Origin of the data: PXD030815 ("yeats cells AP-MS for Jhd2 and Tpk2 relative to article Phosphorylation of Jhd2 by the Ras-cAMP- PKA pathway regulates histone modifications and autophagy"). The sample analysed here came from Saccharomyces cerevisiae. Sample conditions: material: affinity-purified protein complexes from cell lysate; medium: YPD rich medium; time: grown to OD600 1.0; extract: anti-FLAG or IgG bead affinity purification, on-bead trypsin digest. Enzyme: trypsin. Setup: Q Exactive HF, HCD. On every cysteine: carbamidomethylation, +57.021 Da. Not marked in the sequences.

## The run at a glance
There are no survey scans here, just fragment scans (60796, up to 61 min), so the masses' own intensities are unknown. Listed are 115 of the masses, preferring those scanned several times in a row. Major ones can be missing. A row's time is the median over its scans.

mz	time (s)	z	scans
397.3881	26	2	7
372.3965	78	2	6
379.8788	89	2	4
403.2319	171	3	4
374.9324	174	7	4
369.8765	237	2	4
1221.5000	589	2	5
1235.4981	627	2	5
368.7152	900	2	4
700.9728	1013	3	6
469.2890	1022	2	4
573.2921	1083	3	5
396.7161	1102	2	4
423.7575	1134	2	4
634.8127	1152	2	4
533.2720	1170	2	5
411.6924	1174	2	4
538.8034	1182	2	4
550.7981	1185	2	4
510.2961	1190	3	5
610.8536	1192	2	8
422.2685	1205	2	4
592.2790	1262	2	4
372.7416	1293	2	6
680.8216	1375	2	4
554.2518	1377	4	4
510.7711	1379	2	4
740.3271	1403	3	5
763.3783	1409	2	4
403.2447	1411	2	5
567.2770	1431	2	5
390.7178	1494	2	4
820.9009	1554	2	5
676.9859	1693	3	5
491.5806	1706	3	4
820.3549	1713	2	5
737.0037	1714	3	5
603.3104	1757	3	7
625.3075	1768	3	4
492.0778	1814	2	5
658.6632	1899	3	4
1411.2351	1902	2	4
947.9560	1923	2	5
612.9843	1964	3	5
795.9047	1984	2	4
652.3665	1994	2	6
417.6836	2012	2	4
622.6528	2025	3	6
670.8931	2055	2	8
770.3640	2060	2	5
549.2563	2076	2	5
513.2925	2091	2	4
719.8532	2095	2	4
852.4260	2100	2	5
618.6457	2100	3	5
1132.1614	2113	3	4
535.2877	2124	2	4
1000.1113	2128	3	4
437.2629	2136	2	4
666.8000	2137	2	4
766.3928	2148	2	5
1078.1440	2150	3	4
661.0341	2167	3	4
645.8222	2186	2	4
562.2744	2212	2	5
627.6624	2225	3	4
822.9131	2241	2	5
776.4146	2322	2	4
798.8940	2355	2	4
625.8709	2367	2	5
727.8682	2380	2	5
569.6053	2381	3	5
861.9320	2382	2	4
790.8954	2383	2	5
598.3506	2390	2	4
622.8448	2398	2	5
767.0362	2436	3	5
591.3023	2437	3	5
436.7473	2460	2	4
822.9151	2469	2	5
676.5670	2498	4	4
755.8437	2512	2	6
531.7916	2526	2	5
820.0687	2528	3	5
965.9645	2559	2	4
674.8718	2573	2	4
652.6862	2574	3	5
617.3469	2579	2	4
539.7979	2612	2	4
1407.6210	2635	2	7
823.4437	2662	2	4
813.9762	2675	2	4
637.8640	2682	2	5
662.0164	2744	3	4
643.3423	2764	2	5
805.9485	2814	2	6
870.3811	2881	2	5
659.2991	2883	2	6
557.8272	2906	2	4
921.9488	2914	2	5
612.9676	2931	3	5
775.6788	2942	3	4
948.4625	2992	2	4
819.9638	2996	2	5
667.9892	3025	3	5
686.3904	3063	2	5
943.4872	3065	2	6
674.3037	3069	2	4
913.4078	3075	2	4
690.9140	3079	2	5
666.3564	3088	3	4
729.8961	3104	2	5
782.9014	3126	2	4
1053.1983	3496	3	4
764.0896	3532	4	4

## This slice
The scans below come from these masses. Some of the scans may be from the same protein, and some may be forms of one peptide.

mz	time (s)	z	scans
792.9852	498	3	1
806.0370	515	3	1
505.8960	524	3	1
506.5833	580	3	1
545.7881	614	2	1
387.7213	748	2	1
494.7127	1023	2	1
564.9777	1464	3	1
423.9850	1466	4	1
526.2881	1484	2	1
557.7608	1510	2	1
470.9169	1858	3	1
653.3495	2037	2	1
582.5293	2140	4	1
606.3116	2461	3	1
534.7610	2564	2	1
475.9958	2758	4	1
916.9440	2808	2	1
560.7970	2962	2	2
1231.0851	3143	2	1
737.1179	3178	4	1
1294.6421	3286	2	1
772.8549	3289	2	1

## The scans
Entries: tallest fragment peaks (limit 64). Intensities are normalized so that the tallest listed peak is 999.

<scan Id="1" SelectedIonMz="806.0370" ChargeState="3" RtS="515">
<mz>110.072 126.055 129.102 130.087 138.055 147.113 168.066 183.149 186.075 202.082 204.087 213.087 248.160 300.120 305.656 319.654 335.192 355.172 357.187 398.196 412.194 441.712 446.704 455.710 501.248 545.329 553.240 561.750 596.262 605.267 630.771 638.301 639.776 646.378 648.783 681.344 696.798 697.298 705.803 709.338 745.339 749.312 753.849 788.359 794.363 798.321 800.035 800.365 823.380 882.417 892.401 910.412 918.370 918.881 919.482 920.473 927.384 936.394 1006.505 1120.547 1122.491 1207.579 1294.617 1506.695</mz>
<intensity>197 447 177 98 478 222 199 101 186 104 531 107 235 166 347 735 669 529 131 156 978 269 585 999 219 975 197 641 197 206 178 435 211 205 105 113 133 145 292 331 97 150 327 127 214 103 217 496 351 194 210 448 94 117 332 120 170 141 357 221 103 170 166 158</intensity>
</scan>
Proposed peptide: RAEGSHANSPDSSNSN[Deamidated]GTTPISTK (prob. 0.90)
Peak labels: immonium H (110.07); y1-18 (129.10); y1-17 (130.09); y1 (147.11); internal-NS (202.08); internal-PD (213.09); y2 (248.16); internal-SPD (300.12); b6^2 (319.65); y3 (335.19); b7^2 (355.17); b3 (357.19); b8^2 (412.19); b9-18^2 (446.70); b9^2 (455.71); y5 (545.33); b11-17^2 (553.24); b11^2 (561.75); b12-18^2 (596.26); b12^2 (605.27); b6 (638.30); b13-18^2 (639.78); y6 (646.38); b13^2 (648.78); a7 (681.34); b14-18^2 (696.80); b14-18^2 isotope (697.30); b14^2 (705.80); b7 (709.34); y15-17^2 (745.34); b15^2 (749.31); y15^2 (753.85); y16-18^2 (788.36); b16-17^2 (798.32); parent-18^3 (800.04); parent-17^3 (800.37); b8 (823.38); a9 (882.42); b9-18 (892.40); b9 (910.41); b19-18^2 (927.38); b19^2 (936.39); y10 (1006.51); y11 (1120.55); b11 (1122.49); y12 (1207.58); y13 (1294.62); y15 (1506.70)

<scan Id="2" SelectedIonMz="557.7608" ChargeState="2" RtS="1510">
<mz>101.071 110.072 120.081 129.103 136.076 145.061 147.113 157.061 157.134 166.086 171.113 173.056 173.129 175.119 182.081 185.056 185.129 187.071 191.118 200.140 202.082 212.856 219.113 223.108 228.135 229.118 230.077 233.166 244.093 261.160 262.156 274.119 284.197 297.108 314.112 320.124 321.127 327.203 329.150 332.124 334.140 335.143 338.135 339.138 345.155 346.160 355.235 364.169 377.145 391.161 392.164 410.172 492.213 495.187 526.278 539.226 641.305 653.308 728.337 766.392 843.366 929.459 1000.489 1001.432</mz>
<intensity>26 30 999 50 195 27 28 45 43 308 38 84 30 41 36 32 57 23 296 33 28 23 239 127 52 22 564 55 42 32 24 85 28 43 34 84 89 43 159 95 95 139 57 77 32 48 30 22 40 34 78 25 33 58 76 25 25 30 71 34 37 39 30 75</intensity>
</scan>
Proposed peptide: LGTDSDGFFR (prob. 0.95)
Peak labels: immonium F (120.08); b2 (171.11); y1 (175.12); internal-DGF (320.12); y9-18^2 (492.21); y4 (526.28); y5 (641.31); y6 (728.34); y7 (843.37); y9 (1001.43)

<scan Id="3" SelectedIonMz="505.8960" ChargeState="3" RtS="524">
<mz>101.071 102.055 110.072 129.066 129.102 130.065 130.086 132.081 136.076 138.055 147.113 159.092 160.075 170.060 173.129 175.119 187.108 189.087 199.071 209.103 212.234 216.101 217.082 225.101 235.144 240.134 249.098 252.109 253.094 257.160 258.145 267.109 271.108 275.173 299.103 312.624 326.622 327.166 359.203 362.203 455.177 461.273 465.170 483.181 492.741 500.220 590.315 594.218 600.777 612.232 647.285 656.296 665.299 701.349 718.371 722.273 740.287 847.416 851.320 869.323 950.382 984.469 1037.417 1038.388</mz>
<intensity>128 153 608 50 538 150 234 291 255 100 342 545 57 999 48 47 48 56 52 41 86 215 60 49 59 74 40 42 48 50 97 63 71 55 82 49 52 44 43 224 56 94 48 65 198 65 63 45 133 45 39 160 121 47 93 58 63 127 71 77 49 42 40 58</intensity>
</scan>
Proposed peptide: WESEHEQEVSQK (prob. 0.99)
Peak labels: immonium Q (101.07); immonium E (102.06); immonium H (110.07); y1-18 (129.10); y1-17 (130.09); y1 (147.11); immonium W (159.09); internal-VS (187.11); internal-ES-28 (189.09); internal-ES-18 (199.07); internal-ES (217.08); internal-EH-18 (249.10); y2-18 (257.16); y2-17 (258.15); internal-EH (267.11); y2 (275.17); y3 (362.20); b7-17^2 (455.18); y4 (461.27); internal-ESEH (483.18); y8^2 (492.74); parent-17^3 (500.22); y5 (590.32); y10^2 (600.78); y11-18^2 (656.30); y11^2 (665.30); y6-17 (701.35); y6 (718.37); y7 (847.42); y8 (984.47); b8-17 (1038.39)

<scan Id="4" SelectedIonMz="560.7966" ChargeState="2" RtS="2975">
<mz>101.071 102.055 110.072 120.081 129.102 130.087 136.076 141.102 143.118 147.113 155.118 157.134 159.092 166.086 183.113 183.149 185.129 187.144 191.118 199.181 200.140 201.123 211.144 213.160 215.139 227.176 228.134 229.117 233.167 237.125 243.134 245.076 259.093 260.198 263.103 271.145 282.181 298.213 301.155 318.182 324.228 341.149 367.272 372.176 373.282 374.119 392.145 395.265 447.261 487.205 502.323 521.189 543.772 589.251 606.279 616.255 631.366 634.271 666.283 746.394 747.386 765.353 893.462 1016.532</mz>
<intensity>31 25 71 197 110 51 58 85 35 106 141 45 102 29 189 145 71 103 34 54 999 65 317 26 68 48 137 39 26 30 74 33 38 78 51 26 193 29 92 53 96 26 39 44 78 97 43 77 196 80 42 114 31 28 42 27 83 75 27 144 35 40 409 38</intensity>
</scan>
Proposed peptide: NIFDEELLK (prob. 0.99)
Peak labels: immonium E (102.06); immonium F (120.08); y1-18 (129.10); y1-17 (130.09); y1 (147.11); a2 (200.14); b2 (228.13); y2 (260.20); internal-EEL (372.18); y3 (373.28); internal-DEE (374.12); internal-FDE (392.15); internal-DEEL (487.21); y4 (502.32); internal-FDEE (521.19); y5 (631.37); y6 (746.39); y7 (893.46)

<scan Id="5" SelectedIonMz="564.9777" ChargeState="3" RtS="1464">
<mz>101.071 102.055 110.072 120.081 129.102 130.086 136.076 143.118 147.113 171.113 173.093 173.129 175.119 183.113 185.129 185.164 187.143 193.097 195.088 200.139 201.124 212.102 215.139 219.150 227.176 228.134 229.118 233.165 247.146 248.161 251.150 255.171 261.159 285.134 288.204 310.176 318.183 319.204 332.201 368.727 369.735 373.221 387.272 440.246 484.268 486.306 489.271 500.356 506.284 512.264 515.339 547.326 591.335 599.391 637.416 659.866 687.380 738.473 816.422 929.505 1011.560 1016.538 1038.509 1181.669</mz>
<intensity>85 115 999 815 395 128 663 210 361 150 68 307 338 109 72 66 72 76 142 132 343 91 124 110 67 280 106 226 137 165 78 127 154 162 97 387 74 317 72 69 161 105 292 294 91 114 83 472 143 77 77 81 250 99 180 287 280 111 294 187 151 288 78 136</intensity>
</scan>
Proposed peptide: AGVFHGLGSETHLVIR (prob. 0.99)
Peak labels: a2 (101.07); immonium E (102.06); immonium H (110.07); immonium F (120.08); y1 (175.12); a3 (200.14); b3 (228.13); y2 (288.20); y6^2 (369.74); y3 (387.27); a5 (484.27); y13^3 (489.27); y4 (500.36); y9^2 (506.28); b5 (512.26); y11^2 (591.34); y5 (637.42); y12^2 (659.87); y9 (1011.56); b11-18 (1038.51); y11 (1181.67)

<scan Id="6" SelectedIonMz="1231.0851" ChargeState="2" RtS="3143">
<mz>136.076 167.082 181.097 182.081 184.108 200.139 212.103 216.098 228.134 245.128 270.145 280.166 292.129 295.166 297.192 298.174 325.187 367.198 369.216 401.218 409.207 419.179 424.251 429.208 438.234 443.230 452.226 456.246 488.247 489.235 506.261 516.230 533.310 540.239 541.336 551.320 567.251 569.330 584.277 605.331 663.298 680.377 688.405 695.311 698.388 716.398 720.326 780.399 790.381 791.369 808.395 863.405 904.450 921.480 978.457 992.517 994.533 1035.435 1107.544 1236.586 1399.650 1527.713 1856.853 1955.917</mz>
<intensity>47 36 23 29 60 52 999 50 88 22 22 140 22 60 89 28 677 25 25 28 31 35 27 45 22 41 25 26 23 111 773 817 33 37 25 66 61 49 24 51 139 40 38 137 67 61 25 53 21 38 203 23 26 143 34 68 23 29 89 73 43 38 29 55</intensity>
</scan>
Proposed peptide: LNSHDQIIADEYQNTNVPNIY (prob. 0.99)
Peak labels: immonium Y (136.08); y1 (182.08); a2 (200.14); b2 (228.13); y2 (295.17); internal-PNI (325.19); y3 (409.21); internal-NTNV (429.21); b4 (452.23); y4-17 (489.24); y4 (506.26); b5 (567.25); y5 (605.33); b6 (695.31); a7 (780.40); b7-18 (790.38); b7-17 (791.37); b7 (808.40); b8-17 (904.45); b8 (921.48); b17^2 (978.46); b9 (992.52); b10 (1107.54); b11 (1236.59); b12 (1399.65); b13 (1527.71); b16 (1856.85); b17 (1955.92)

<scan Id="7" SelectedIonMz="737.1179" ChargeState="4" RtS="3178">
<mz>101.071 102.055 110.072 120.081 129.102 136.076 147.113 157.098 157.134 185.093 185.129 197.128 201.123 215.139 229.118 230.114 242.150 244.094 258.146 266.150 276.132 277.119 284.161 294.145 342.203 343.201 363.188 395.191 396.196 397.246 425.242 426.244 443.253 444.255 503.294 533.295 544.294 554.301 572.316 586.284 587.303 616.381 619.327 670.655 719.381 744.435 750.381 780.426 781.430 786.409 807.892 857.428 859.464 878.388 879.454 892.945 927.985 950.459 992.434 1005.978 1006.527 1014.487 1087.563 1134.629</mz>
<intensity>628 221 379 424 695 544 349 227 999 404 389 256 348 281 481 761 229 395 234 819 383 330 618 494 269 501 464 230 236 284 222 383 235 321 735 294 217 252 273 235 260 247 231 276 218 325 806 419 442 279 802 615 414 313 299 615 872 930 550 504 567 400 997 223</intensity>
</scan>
Proposed peptide: NDKLDYENVPSVIFSHPEAGSIGISEK (prob. 0.90)
Peak labels: immonium E (102.06); immonium H (110.07); immonium F (120.08); y1-18 (129.10); immonium Y (136.08); y1 (147.11); y2-18 (258.15); internal-VPS-18 (266.15); internal-VPS (284.16); y3 (363.19); internal-PSVI (397.25); y5 (533.30); b5 (586.28); y15^2 (786.41); b7 (878.39); y17^2 (879.45); y18^2 (927.99); b8 (992.43); y11 (1087.56)

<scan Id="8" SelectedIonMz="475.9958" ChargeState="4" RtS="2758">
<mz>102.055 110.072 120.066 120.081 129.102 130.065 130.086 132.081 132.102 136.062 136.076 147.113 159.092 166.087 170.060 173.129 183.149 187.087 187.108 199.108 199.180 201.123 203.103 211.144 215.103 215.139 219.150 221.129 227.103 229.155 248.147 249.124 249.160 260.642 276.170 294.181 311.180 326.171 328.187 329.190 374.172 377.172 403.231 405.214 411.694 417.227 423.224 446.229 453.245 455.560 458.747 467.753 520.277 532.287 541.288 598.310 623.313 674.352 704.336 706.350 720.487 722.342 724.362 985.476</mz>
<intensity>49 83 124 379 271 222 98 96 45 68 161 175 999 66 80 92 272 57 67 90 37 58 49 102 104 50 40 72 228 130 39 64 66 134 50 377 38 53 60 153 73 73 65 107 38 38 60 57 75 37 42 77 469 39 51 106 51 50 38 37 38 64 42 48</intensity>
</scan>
Proposed peptide: PLDKEHLTFNWPEFK (prob. 0.99)
Peak labels: immonium E (102.06); immonium H (110.07); immonium F (120.08); y1-18 (129.10); y1-17 (130.09); y1 (147.11); immonium W (159.09); a2 (183.15); internal-PE-28 (199.11); b2 (211.14); internal-LT (215.14); internal-TF-28 (221.13); internal-PE (227.10); internal-TF (249.12); y4^2 (260.64); y2-18 (276.17); y2 (294.18); b3 (326.17); internal-PEF (374.17); y3-18 (405.21); b7^2 (417.23); y3 (423.22); b8-18^2 (458.75); b8^2 (467.75); y4 (520.28); b9-18^2 (532.29); b9^2 (541.29); b10^2 (598.31); y5 (706.35)

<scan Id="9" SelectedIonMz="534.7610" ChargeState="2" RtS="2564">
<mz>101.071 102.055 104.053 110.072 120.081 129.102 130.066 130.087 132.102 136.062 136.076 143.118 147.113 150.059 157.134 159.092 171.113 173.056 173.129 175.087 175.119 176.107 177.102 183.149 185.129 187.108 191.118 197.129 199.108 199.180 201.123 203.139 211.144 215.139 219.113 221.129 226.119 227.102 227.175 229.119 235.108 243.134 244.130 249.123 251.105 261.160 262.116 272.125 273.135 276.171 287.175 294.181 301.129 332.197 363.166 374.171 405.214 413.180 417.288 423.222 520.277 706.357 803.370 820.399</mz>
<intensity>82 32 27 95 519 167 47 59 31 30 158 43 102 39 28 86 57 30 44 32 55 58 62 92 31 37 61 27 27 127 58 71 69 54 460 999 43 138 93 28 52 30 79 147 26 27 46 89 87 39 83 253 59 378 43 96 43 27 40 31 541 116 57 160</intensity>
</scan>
Relative to scan 8, this peptide measures about 832.45 Da lighter. Shared peaks include scan 8's y1, y2, y3, y4 and y5.
Proposed peptide: TFNWPEFK (prob. 0.99)
Peak labels: immonium E (102.06); immonium F (120.08); y1-18 (129.10); y1-17 (130.09); y1 (147.11); immonium W (159.09); internal-PE-28 (199.11); a2 (221.13); internal-PE (227.10); b2 (249.12); internal-FN (262.12); internal-NW-28 (273.14); y2-18 (276.17); y2 (294.18); internal-NW (301.13); b3 (363.17); internal-PEF (374.17); y3-18 (405.21); internal-WPE (413.18); y3 (423.22); y4 (520.28); y5 (706.36); y6-17 (803.37); y6 (820.40)

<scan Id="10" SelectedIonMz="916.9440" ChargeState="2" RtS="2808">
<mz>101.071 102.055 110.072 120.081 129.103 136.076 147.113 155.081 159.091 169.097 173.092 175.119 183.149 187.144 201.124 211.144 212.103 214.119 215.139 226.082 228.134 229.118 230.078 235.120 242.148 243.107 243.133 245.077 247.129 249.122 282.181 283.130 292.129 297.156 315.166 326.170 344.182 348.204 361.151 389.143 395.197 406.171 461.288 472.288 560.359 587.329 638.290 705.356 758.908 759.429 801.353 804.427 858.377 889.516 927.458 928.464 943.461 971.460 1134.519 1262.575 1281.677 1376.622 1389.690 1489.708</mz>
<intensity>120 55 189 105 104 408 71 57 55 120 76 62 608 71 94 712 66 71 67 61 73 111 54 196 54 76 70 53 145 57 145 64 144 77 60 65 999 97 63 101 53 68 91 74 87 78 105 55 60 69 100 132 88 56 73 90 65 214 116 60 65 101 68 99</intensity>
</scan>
Proposed peptide: VSHANEYGLYQNLPLD (prob. 0.99)
Peak labels: immonium Q (101.07); immonium E (102.06); immonium H (110.07); immonium Y (136.08); b2-18 (169.10); y2-18 (229.12); y2 (247.13); y3-18 (326.17); y3 (344.18); internal-YQN (406.17); b6 (638.29); b7 (801.35); b8 (858.38); a9 (943.46); b9 (971.46); b10 (1134.52); b11 (1262.58); b12 (1376.62); b13 (1489.71)

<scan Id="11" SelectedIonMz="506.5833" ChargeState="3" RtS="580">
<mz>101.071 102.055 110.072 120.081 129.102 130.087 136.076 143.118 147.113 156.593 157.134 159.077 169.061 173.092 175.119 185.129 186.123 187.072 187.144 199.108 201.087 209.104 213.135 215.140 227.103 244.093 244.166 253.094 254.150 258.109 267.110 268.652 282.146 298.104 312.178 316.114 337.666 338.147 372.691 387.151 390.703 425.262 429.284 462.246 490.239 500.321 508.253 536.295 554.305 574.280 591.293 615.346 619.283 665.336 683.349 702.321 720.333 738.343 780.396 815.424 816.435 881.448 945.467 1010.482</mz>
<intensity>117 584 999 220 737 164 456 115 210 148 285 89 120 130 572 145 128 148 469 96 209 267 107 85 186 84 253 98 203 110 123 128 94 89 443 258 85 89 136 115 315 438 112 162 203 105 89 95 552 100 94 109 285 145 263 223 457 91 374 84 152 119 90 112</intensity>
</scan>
Proposed peptide: EGIAHETPEEIHR (prob. 0.99)
Peak labels: a1 (102.06); immonium H (110.07); y2^2 (156.59); internal-IA-28 (157.13); a2 (159.08); b2-18 (169.06); y1 (175.12); internal-IA (185.13); b2 (187.07); internal-TP (199.11); internal-AH (209.10); y3^2 (213.14); internal-PE (227.10); internal-HE (267.11); y4-18^2 (268.65); b3-18 (282.15); y2 (312.18); internal-AHE (338.15); y6^2 (390.70); y3 (425.26); b5-18 (490.24); b5 (508.25); y4-18 (536.30); y4 (554.31); y9^2 (574.28); b6-18 (619.28); y5-18 (665.34); y5 (683.35); b7-18 (720.33); b7 (738.34); y6 (780.40); y7 (881.45); y8 (1010.48)

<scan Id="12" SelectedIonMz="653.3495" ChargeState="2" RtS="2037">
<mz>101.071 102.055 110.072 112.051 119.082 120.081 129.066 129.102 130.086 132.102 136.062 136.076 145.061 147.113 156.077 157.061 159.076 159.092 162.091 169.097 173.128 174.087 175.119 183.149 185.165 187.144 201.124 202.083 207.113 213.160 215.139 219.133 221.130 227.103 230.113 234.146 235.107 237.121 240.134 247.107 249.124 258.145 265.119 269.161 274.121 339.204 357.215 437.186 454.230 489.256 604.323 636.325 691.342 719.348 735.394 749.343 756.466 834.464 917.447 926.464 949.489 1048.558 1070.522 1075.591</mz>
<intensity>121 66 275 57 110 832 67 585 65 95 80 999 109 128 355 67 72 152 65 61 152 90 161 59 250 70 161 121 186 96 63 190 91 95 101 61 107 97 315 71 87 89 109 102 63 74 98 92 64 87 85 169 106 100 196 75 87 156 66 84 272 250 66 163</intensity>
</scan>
Proposed peptide: EKVDVVFGWAR (prob. 0.99)
Peak labels: a1 (102.06); immonium F (120.08); immonium W (159.09); y1 (175.12); b2-18 (240.13); b2 (258.15); b3-18 (339.20); b3 (357.22); b4-18 (454.23); y4 (489.26); y5 (636.33); y6 (735.39); y7 (834.46); y8 (949.49); y9 (1048.56)

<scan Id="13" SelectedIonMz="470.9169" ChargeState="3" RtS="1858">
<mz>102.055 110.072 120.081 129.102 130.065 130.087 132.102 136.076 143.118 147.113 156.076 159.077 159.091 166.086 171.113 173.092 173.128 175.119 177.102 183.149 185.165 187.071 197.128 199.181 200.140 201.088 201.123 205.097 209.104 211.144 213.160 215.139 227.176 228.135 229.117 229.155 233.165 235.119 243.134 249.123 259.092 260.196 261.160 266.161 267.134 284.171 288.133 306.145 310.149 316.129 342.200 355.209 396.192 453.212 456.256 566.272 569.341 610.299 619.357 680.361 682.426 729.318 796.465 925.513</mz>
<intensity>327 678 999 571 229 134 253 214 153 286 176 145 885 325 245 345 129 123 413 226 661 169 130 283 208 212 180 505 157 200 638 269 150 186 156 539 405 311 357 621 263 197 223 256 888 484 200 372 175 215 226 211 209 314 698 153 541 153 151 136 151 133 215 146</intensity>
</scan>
Proposed peptide: IGEWENIITAHK (prob. 0.99)
Peak labels: immonium E (102.06); immonium H (110.07); y1-18 (129.10); y1-17 (130.09); a2 (143.12); y1 (147.11); immonium W (159.09); b2 (171.11); y2-18 (266.16); y2 (284.17); internal-TAH (310.15); y3 (355.21); y4 (456.26); y5 (569.34); y6 (682.43); b6 (729.32); y7 (796.47); y8 (925.51)

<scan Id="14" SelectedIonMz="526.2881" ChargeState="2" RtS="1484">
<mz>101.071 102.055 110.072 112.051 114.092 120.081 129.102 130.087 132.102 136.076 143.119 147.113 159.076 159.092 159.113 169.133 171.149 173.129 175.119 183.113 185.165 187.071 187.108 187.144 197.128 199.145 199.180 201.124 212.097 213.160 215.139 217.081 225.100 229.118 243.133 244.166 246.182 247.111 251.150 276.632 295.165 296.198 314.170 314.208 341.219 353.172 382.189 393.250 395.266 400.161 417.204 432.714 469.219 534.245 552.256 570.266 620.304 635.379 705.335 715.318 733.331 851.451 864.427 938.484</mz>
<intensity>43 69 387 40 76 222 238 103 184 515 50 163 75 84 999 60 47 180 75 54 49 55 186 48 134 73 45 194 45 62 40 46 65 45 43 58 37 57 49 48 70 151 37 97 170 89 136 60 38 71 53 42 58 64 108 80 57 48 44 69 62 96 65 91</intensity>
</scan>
Proposed peptide: LSSELEFVK (prob. 0.99)
Peak labels: immonium E (102.06); immonium F (120.08); y1-18 (129.10); y1-17 (130.09); y1 (147.11); a2 (173.13); b2-18 (183.11); b2 (201.12); y2 (246.18); y3 (393.25); y5 (635.38); y7 (851.45); y8 (938.48)

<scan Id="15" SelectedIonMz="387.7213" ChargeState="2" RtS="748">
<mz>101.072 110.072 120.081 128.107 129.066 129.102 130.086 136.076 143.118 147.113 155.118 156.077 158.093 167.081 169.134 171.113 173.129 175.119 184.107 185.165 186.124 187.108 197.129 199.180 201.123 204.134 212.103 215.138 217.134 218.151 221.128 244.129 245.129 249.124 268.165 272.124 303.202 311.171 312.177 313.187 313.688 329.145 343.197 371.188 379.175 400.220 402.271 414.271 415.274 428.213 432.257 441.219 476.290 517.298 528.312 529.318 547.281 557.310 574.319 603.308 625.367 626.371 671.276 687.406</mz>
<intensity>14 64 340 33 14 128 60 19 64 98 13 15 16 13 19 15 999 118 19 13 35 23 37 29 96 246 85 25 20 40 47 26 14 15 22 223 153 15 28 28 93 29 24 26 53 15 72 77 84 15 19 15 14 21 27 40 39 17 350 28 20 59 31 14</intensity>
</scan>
Proposed peptide: SLGDVVGK (prob. 0.99)
Peak labels: y1-18 (129.10); y1-17 (130.09); internal-LG-28 (143.12); y1 (147.11); internal-LG (171.11); a2 (173.13); y2-18 (186.12); y2-17 (187.11); b2 (201.12); y2 (204.13); internal-GDV (272.12); y3 (303.20); y4 (402.27); y5 (517.30); y6 (574.32); y7 (687.41)

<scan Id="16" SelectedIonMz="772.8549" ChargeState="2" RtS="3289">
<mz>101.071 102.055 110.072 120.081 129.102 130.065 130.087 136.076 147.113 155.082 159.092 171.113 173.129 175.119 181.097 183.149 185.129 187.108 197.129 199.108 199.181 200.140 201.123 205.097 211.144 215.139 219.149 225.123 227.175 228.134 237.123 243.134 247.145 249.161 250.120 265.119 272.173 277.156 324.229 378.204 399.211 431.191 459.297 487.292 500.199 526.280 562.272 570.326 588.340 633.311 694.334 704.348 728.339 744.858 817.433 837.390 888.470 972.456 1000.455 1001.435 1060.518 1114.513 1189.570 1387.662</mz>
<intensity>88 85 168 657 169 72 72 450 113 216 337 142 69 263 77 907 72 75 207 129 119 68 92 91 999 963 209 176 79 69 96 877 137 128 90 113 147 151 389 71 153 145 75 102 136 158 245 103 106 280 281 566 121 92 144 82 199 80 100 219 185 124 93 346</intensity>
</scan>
Against scan 2, this peptide measures about 430.19 Da heavier. Recurring here: scan 2's y1, y4, y6 and y9.
Proposed peptide: PGFELGTDSDGFFR (prob. 0.85)
Peak labels: immonium E (102.06); immonium F (120.08); b2 (155.08); y1 (175.12); b4 (431.19); y4 (526.28); y6 (728.34); y9 (1001.44); y10 (1114.51)

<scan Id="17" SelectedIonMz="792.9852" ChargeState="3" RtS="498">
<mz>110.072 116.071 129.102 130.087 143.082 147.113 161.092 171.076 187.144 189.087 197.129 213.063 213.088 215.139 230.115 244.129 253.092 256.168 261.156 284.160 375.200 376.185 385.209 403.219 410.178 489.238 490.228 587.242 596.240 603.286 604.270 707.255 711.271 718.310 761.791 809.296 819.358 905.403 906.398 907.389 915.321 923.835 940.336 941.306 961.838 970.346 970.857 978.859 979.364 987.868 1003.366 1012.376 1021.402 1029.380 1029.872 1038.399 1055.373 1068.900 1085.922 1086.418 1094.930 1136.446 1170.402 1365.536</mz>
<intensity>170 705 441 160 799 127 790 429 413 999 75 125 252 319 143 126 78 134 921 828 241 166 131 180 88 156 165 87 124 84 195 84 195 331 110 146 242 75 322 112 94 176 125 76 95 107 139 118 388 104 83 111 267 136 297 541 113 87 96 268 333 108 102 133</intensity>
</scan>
Proposed peptide: STLTQNDHDNDDDSTNNNN[Deamidated]NK (prob. 0.70); else STLTQNDHDNDDDSTNNN[Deamidated]NNK (prob. 0.15); else STLTQNDHDNDDDSTNN[Deamidated]NNNK (prob. 0.10)
Peak labels under the best match: immonium H (110.07); y1-18 (129.10); y1-17 (130.09); y1 (147.11); a2 (161.09); b2-18 (171.08); internal-TL-28 (187.14); b2 (189.09); internal-TL-18 (197.13); internal-TL (215.14); internal-TQ (230.12); y2-17 (244.13); internal-DH (253.09); y2 (261.16); b3-18 (284.16); y3 (376.19); b4-18 (385.21); b4 (403.22); y7^2 (410.18); y4 (490.23); y5-17 (587.24); y5 (604.27); y6 (718.31); y14^2 (809.30); y7 (819.36); y8 (906.40); y16-17^2 (915.32); y16^2 (923.84); y17-18^2 (978.86); y17-17^2 (979.36); y17^2 (987.87); y9 (1021.40); y18-18^2 (1029.38); y18-17^2 (1029.87); y18^2 (1038.40); y19-18^2 (1085.92); y19-17^2 (1086.42); y19^2 (1094.93); y10 (1136.45); y12 (1365.54)

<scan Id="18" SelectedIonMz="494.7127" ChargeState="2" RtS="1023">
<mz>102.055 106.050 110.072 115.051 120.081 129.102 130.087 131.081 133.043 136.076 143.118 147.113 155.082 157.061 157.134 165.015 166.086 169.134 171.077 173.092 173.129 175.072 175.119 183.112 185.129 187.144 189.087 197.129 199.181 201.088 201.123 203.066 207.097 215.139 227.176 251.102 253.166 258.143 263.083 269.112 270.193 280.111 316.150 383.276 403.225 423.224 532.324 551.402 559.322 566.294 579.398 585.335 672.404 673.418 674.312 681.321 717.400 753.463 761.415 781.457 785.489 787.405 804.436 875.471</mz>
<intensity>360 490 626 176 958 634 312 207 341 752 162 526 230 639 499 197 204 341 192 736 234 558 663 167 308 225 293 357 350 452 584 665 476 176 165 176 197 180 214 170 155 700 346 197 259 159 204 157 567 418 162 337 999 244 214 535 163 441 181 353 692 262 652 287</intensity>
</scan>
Proposed peptide: CFDYIDR (prob. 0.98)
Peak labels: immonium F (120.08); a1 (133.04); immonium Y (136.08); y1 (175.12); a2 (280.11); y3 (403.23); y4 (566.29); y5 (681.32)

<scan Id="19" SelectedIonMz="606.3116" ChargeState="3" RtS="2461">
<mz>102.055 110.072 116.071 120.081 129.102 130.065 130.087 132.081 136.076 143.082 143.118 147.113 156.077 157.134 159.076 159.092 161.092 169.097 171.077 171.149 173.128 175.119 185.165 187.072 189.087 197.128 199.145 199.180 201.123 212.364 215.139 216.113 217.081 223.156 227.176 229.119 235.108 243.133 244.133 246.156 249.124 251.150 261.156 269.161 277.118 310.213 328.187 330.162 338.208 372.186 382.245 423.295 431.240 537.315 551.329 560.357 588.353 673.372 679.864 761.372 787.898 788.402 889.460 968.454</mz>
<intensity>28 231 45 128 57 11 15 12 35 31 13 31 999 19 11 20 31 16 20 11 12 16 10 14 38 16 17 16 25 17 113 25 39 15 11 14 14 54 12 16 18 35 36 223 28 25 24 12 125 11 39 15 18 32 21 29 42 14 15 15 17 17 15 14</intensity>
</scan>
Proposed peptide: LESEIENLKEELENK (prob. 0.90)
Peak labels: immonium E (102.06); y1-18 (129.10); y1-17 (130.09); y1 (147.11); a2 (215.14); b2 (243.13); y2-17 (244.13); y2 (261.16); b3 (330.16); y3-18 (372.19); y11^2 (679.86); y6 (761.37); y13^2 (787.90); y13^2 isotope (788.40); y7 (889.46)

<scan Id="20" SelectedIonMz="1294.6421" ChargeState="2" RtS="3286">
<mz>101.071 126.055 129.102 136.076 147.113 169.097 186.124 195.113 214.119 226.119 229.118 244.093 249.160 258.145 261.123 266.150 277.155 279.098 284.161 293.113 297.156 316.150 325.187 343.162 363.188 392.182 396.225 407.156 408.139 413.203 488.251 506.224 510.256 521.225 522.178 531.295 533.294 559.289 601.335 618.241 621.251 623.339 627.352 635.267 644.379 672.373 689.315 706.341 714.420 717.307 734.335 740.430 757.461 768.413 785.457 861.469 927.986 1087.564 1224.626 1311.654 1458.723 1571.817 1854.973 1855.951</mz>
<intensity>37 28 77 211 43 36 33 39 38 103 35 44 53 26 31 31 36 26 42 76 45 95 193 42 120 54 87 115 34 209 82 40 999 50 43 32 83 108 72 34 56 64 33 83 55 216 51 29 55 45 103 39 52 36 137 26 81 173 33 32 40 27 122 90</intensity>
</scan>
Relative to scan 7, the neutral mass is about 357.17 Da lighter. The peaks in common include scan 7's y1, y3, y5, y11 and y18^2. Moved by the same mass: scan 7's b5 to 229.12 (b2 here), b7 to 521.23 (b4 here), b8 to 635.27 (b5 here).
Proposed peptide: LDYENVPSVIFSHPEAGSIGISEK (prob. 0.99)
Peak labels: y1-18 (129.10); immonium Y (136.08); y1 (147.11); b2 (229.12); y2-18 (258.15); internal-VPS-18 (266.15); internal-VPS (284.16); internal-ENV (343.16); y3 (363.19); b3 (392.18); internal-YEN (407.16); internal-DYE (408.14); internal-YENV (506.22); b4 (521.23); y5 (533.29); b5-17 (618.24); b5 (635.27); a6 (706.34); b6-17 (717.31); b6 (734.34); y9 (861.47); y18^2 (927.99); y11 (1087.56); y12 (1224.63); y13 (1311.65); y14 (1458.72); y15 (1571.82); y18 (1854.97)

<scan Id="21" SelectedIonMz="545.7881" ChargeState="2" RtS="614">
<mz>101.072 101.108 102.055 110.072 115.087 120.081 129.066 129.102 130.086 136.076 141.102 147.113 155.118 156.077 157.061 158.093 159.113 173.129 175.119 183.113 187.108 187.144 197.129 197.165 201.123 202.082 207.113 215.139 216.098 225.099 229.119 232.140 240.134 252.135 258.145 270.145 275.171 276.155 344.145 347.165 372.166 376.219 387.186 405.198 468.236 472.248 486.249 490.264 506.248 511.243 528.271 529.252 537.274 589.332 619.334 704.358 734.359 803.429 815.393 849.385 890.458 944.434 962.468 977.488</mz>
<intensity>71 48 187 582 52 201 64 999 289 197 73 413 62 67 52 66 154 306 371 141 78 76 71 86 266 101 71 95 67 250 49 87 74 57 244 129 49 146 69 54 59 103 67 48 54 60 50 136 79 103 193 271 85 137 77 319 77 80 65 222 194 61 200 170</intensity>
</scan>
Proposed peptide: KLDDLTEEK (prob. 0.90)
Peak labels: a1 (101.11); immonium E (102.06); y1-18 (129.10); y1-17 (130.09); y1 (147.11); y2-18 (258.15); y2 (276.16); internal-LDD (344.15); y3-18 (387.19); y3 (405.20); b4 (472.25); y4 (506.25); parent-17^2 (537.27); y5 (619.33); y6 (734.36); y7 (849.39); y8 (962.47)

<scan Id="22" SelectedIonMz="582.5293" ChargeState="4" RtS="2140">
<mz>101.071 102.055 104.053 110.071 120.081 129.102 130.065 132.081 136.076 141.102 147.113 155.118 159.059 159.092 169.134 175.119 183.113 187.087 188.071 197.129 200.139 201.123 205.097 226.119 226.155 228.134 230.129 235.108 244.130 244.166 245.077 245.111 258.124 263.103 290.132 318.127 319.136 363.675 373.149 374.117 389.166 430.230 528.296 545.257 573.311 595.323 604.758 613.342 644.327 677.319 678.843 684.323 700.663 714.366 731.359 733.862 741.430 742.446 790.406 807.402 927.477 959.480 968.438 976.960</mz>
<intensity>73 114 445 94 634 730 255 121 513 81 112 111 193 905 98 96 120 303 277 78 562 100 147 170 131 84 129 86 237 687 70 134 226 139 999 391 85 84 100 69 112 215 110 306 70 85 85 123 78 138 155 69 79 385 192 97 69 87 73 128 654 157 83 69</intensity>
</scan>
Proposed peptide: NIFDEELLKQEDEEYKER (prob. 0.90)
Peak labels: immonium Q (101.07); immonium E (102.06); immonium F (120.08); immonium Y (136.08); y1 (175.12); a2 (200.14); b2 (228.13); y4 (595.32); y9-17^2 (604.76); y10^2 (677.32); y16^3 (700.66); y11^2 (733.86); y12^2 (790.41); y7 (968.44); y15^2 (976.96)

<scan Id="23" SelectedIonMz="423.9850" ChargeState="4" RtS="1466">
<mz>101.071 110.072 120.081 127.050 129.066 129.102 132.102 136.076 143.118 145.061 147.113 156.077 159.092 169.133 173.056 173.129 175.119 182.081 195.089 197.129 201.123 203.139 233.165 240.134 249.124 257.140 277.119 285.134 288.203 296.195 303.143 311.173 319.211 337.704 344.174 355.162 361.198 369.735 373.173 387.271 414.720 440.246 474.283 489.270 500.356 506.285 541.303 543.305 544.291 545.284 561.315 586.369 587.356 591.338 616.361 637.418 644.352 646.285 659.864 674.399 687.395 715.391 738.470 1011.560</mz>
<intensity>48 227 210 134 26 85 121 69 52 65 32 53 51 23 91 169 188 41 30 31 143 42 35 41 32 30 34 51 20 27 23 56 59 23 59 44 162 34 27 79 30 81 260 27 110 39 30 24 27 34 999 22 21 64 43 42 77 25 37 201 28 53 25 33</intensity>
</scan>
Same neutral mass as scan 5, in a different charge state and at about the same time. Shared peaks include scan 5's y4, y5, y6^2, y9, y9^2, y11^2, y12^2 and y13^3.
Proposed peptide: AGVFHGLGSETHLVIR (prob. 0.99)
Peak labels: a2 (101.07); immonium H (110.07); immonium F (120.08); b2 (129.07); y1 (175.12); y2 (288.20); y5^2 (319.21); b8-18^2 (361.20); y6^2 (369.74); y3 (387.27); y12^3 (440.25); y13^3 (489.27); y4 (500.36); y9^2 (506.29); y15^3 (541.30); y11^2 (591.34); y5 (637.42); y12^2 (659.86); y6 (738.47); y9 (1011.56)

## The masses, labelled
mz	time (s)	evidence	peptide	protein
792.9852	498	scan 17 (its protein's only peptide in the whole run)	STLTQNDHDNDDDSTNNNN[Deamidated]NK (site uncertain)	SWH1 (rests on one peptide)
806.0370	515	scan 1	RAEGSHANSPDSSNSN[Deamidated]GTTPISTK	GNP1
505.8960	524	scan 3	WESEHEQEVSQK	MLP1
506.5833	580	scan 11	EGIAHETPEEIHR	UTP21
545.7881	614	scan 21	KLDDLTEEK	MLP1
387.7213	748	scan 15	SLGDVVGK	GLR1
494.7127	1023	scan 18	CFDYIDR	GNP1
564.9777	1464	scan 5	AGVFHGLGSETHLVIR	GLR1
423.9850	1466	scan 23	AGVFHGLGSETHLVIR	GLR1
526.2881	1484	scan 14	LSSELEFVK	MLP1
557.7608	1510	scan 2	LGTDSDGFFR	GLR1
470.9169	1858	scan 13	IGEWENIITAHK	UTP21
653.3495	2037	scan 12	EKVDVVFGWAR	GLR1
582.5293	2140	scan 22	NIFDEELLKQEDEEYKER	GNP1
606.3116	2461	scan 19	LESEIENLKEELENK	MLP1
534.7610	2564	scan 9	TFNWPEFK	GLR1
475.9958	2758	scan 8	PLDKEHLTFNWPEFK	GLR1
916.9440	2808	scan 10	VSHANEYGLYQNLPLD	GLR1
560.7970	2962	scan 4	NIFDEELLK	GNP1
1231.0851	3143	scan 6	LNSHDQIIADEYQNTNVPNIY	GLR1
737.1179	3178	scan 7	NDKLDYENVPSVIFSHPEAGSIGISEK	GLR1
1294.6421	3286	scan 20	LDYENVPSVIFSHPEAGSIGISEK	GLR1
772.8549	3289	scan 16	PGFELGTDSDGFFR	GLR1

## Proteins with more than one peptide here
- Scans 1, 4, 18 and 22: 4 peptides of High-affinity glutamine permease (GNP1, P48813). These scans cover residues 86-109, 472-478 and 631-648 of its 663 residues.
- Scans 2, 5, 6, 7, 8, 9, 10, 12, 15, 16, 20 and 23: 11 peptides of Glutathione reductase (GLR1, P41921). These scans cover residues 82-109, 130-140, 179-192, 213-228, 310-338 and 364-390 of its 483 residues.
- Scans 3, 14, 19 and 21: 4 peptides of Protein MLP1 (MLP1, Q02455). These scans cover residues 116-124, 126-134, 1304-1318 and 1509-1520 of its 1875 residues.
- Scans 11 and 13: 2 peptides of U3 small nucleolar RNA-associated protein 21 (UTP21, Q06078). These scans cover residues 424-435 and 775-787 of its 939 residues.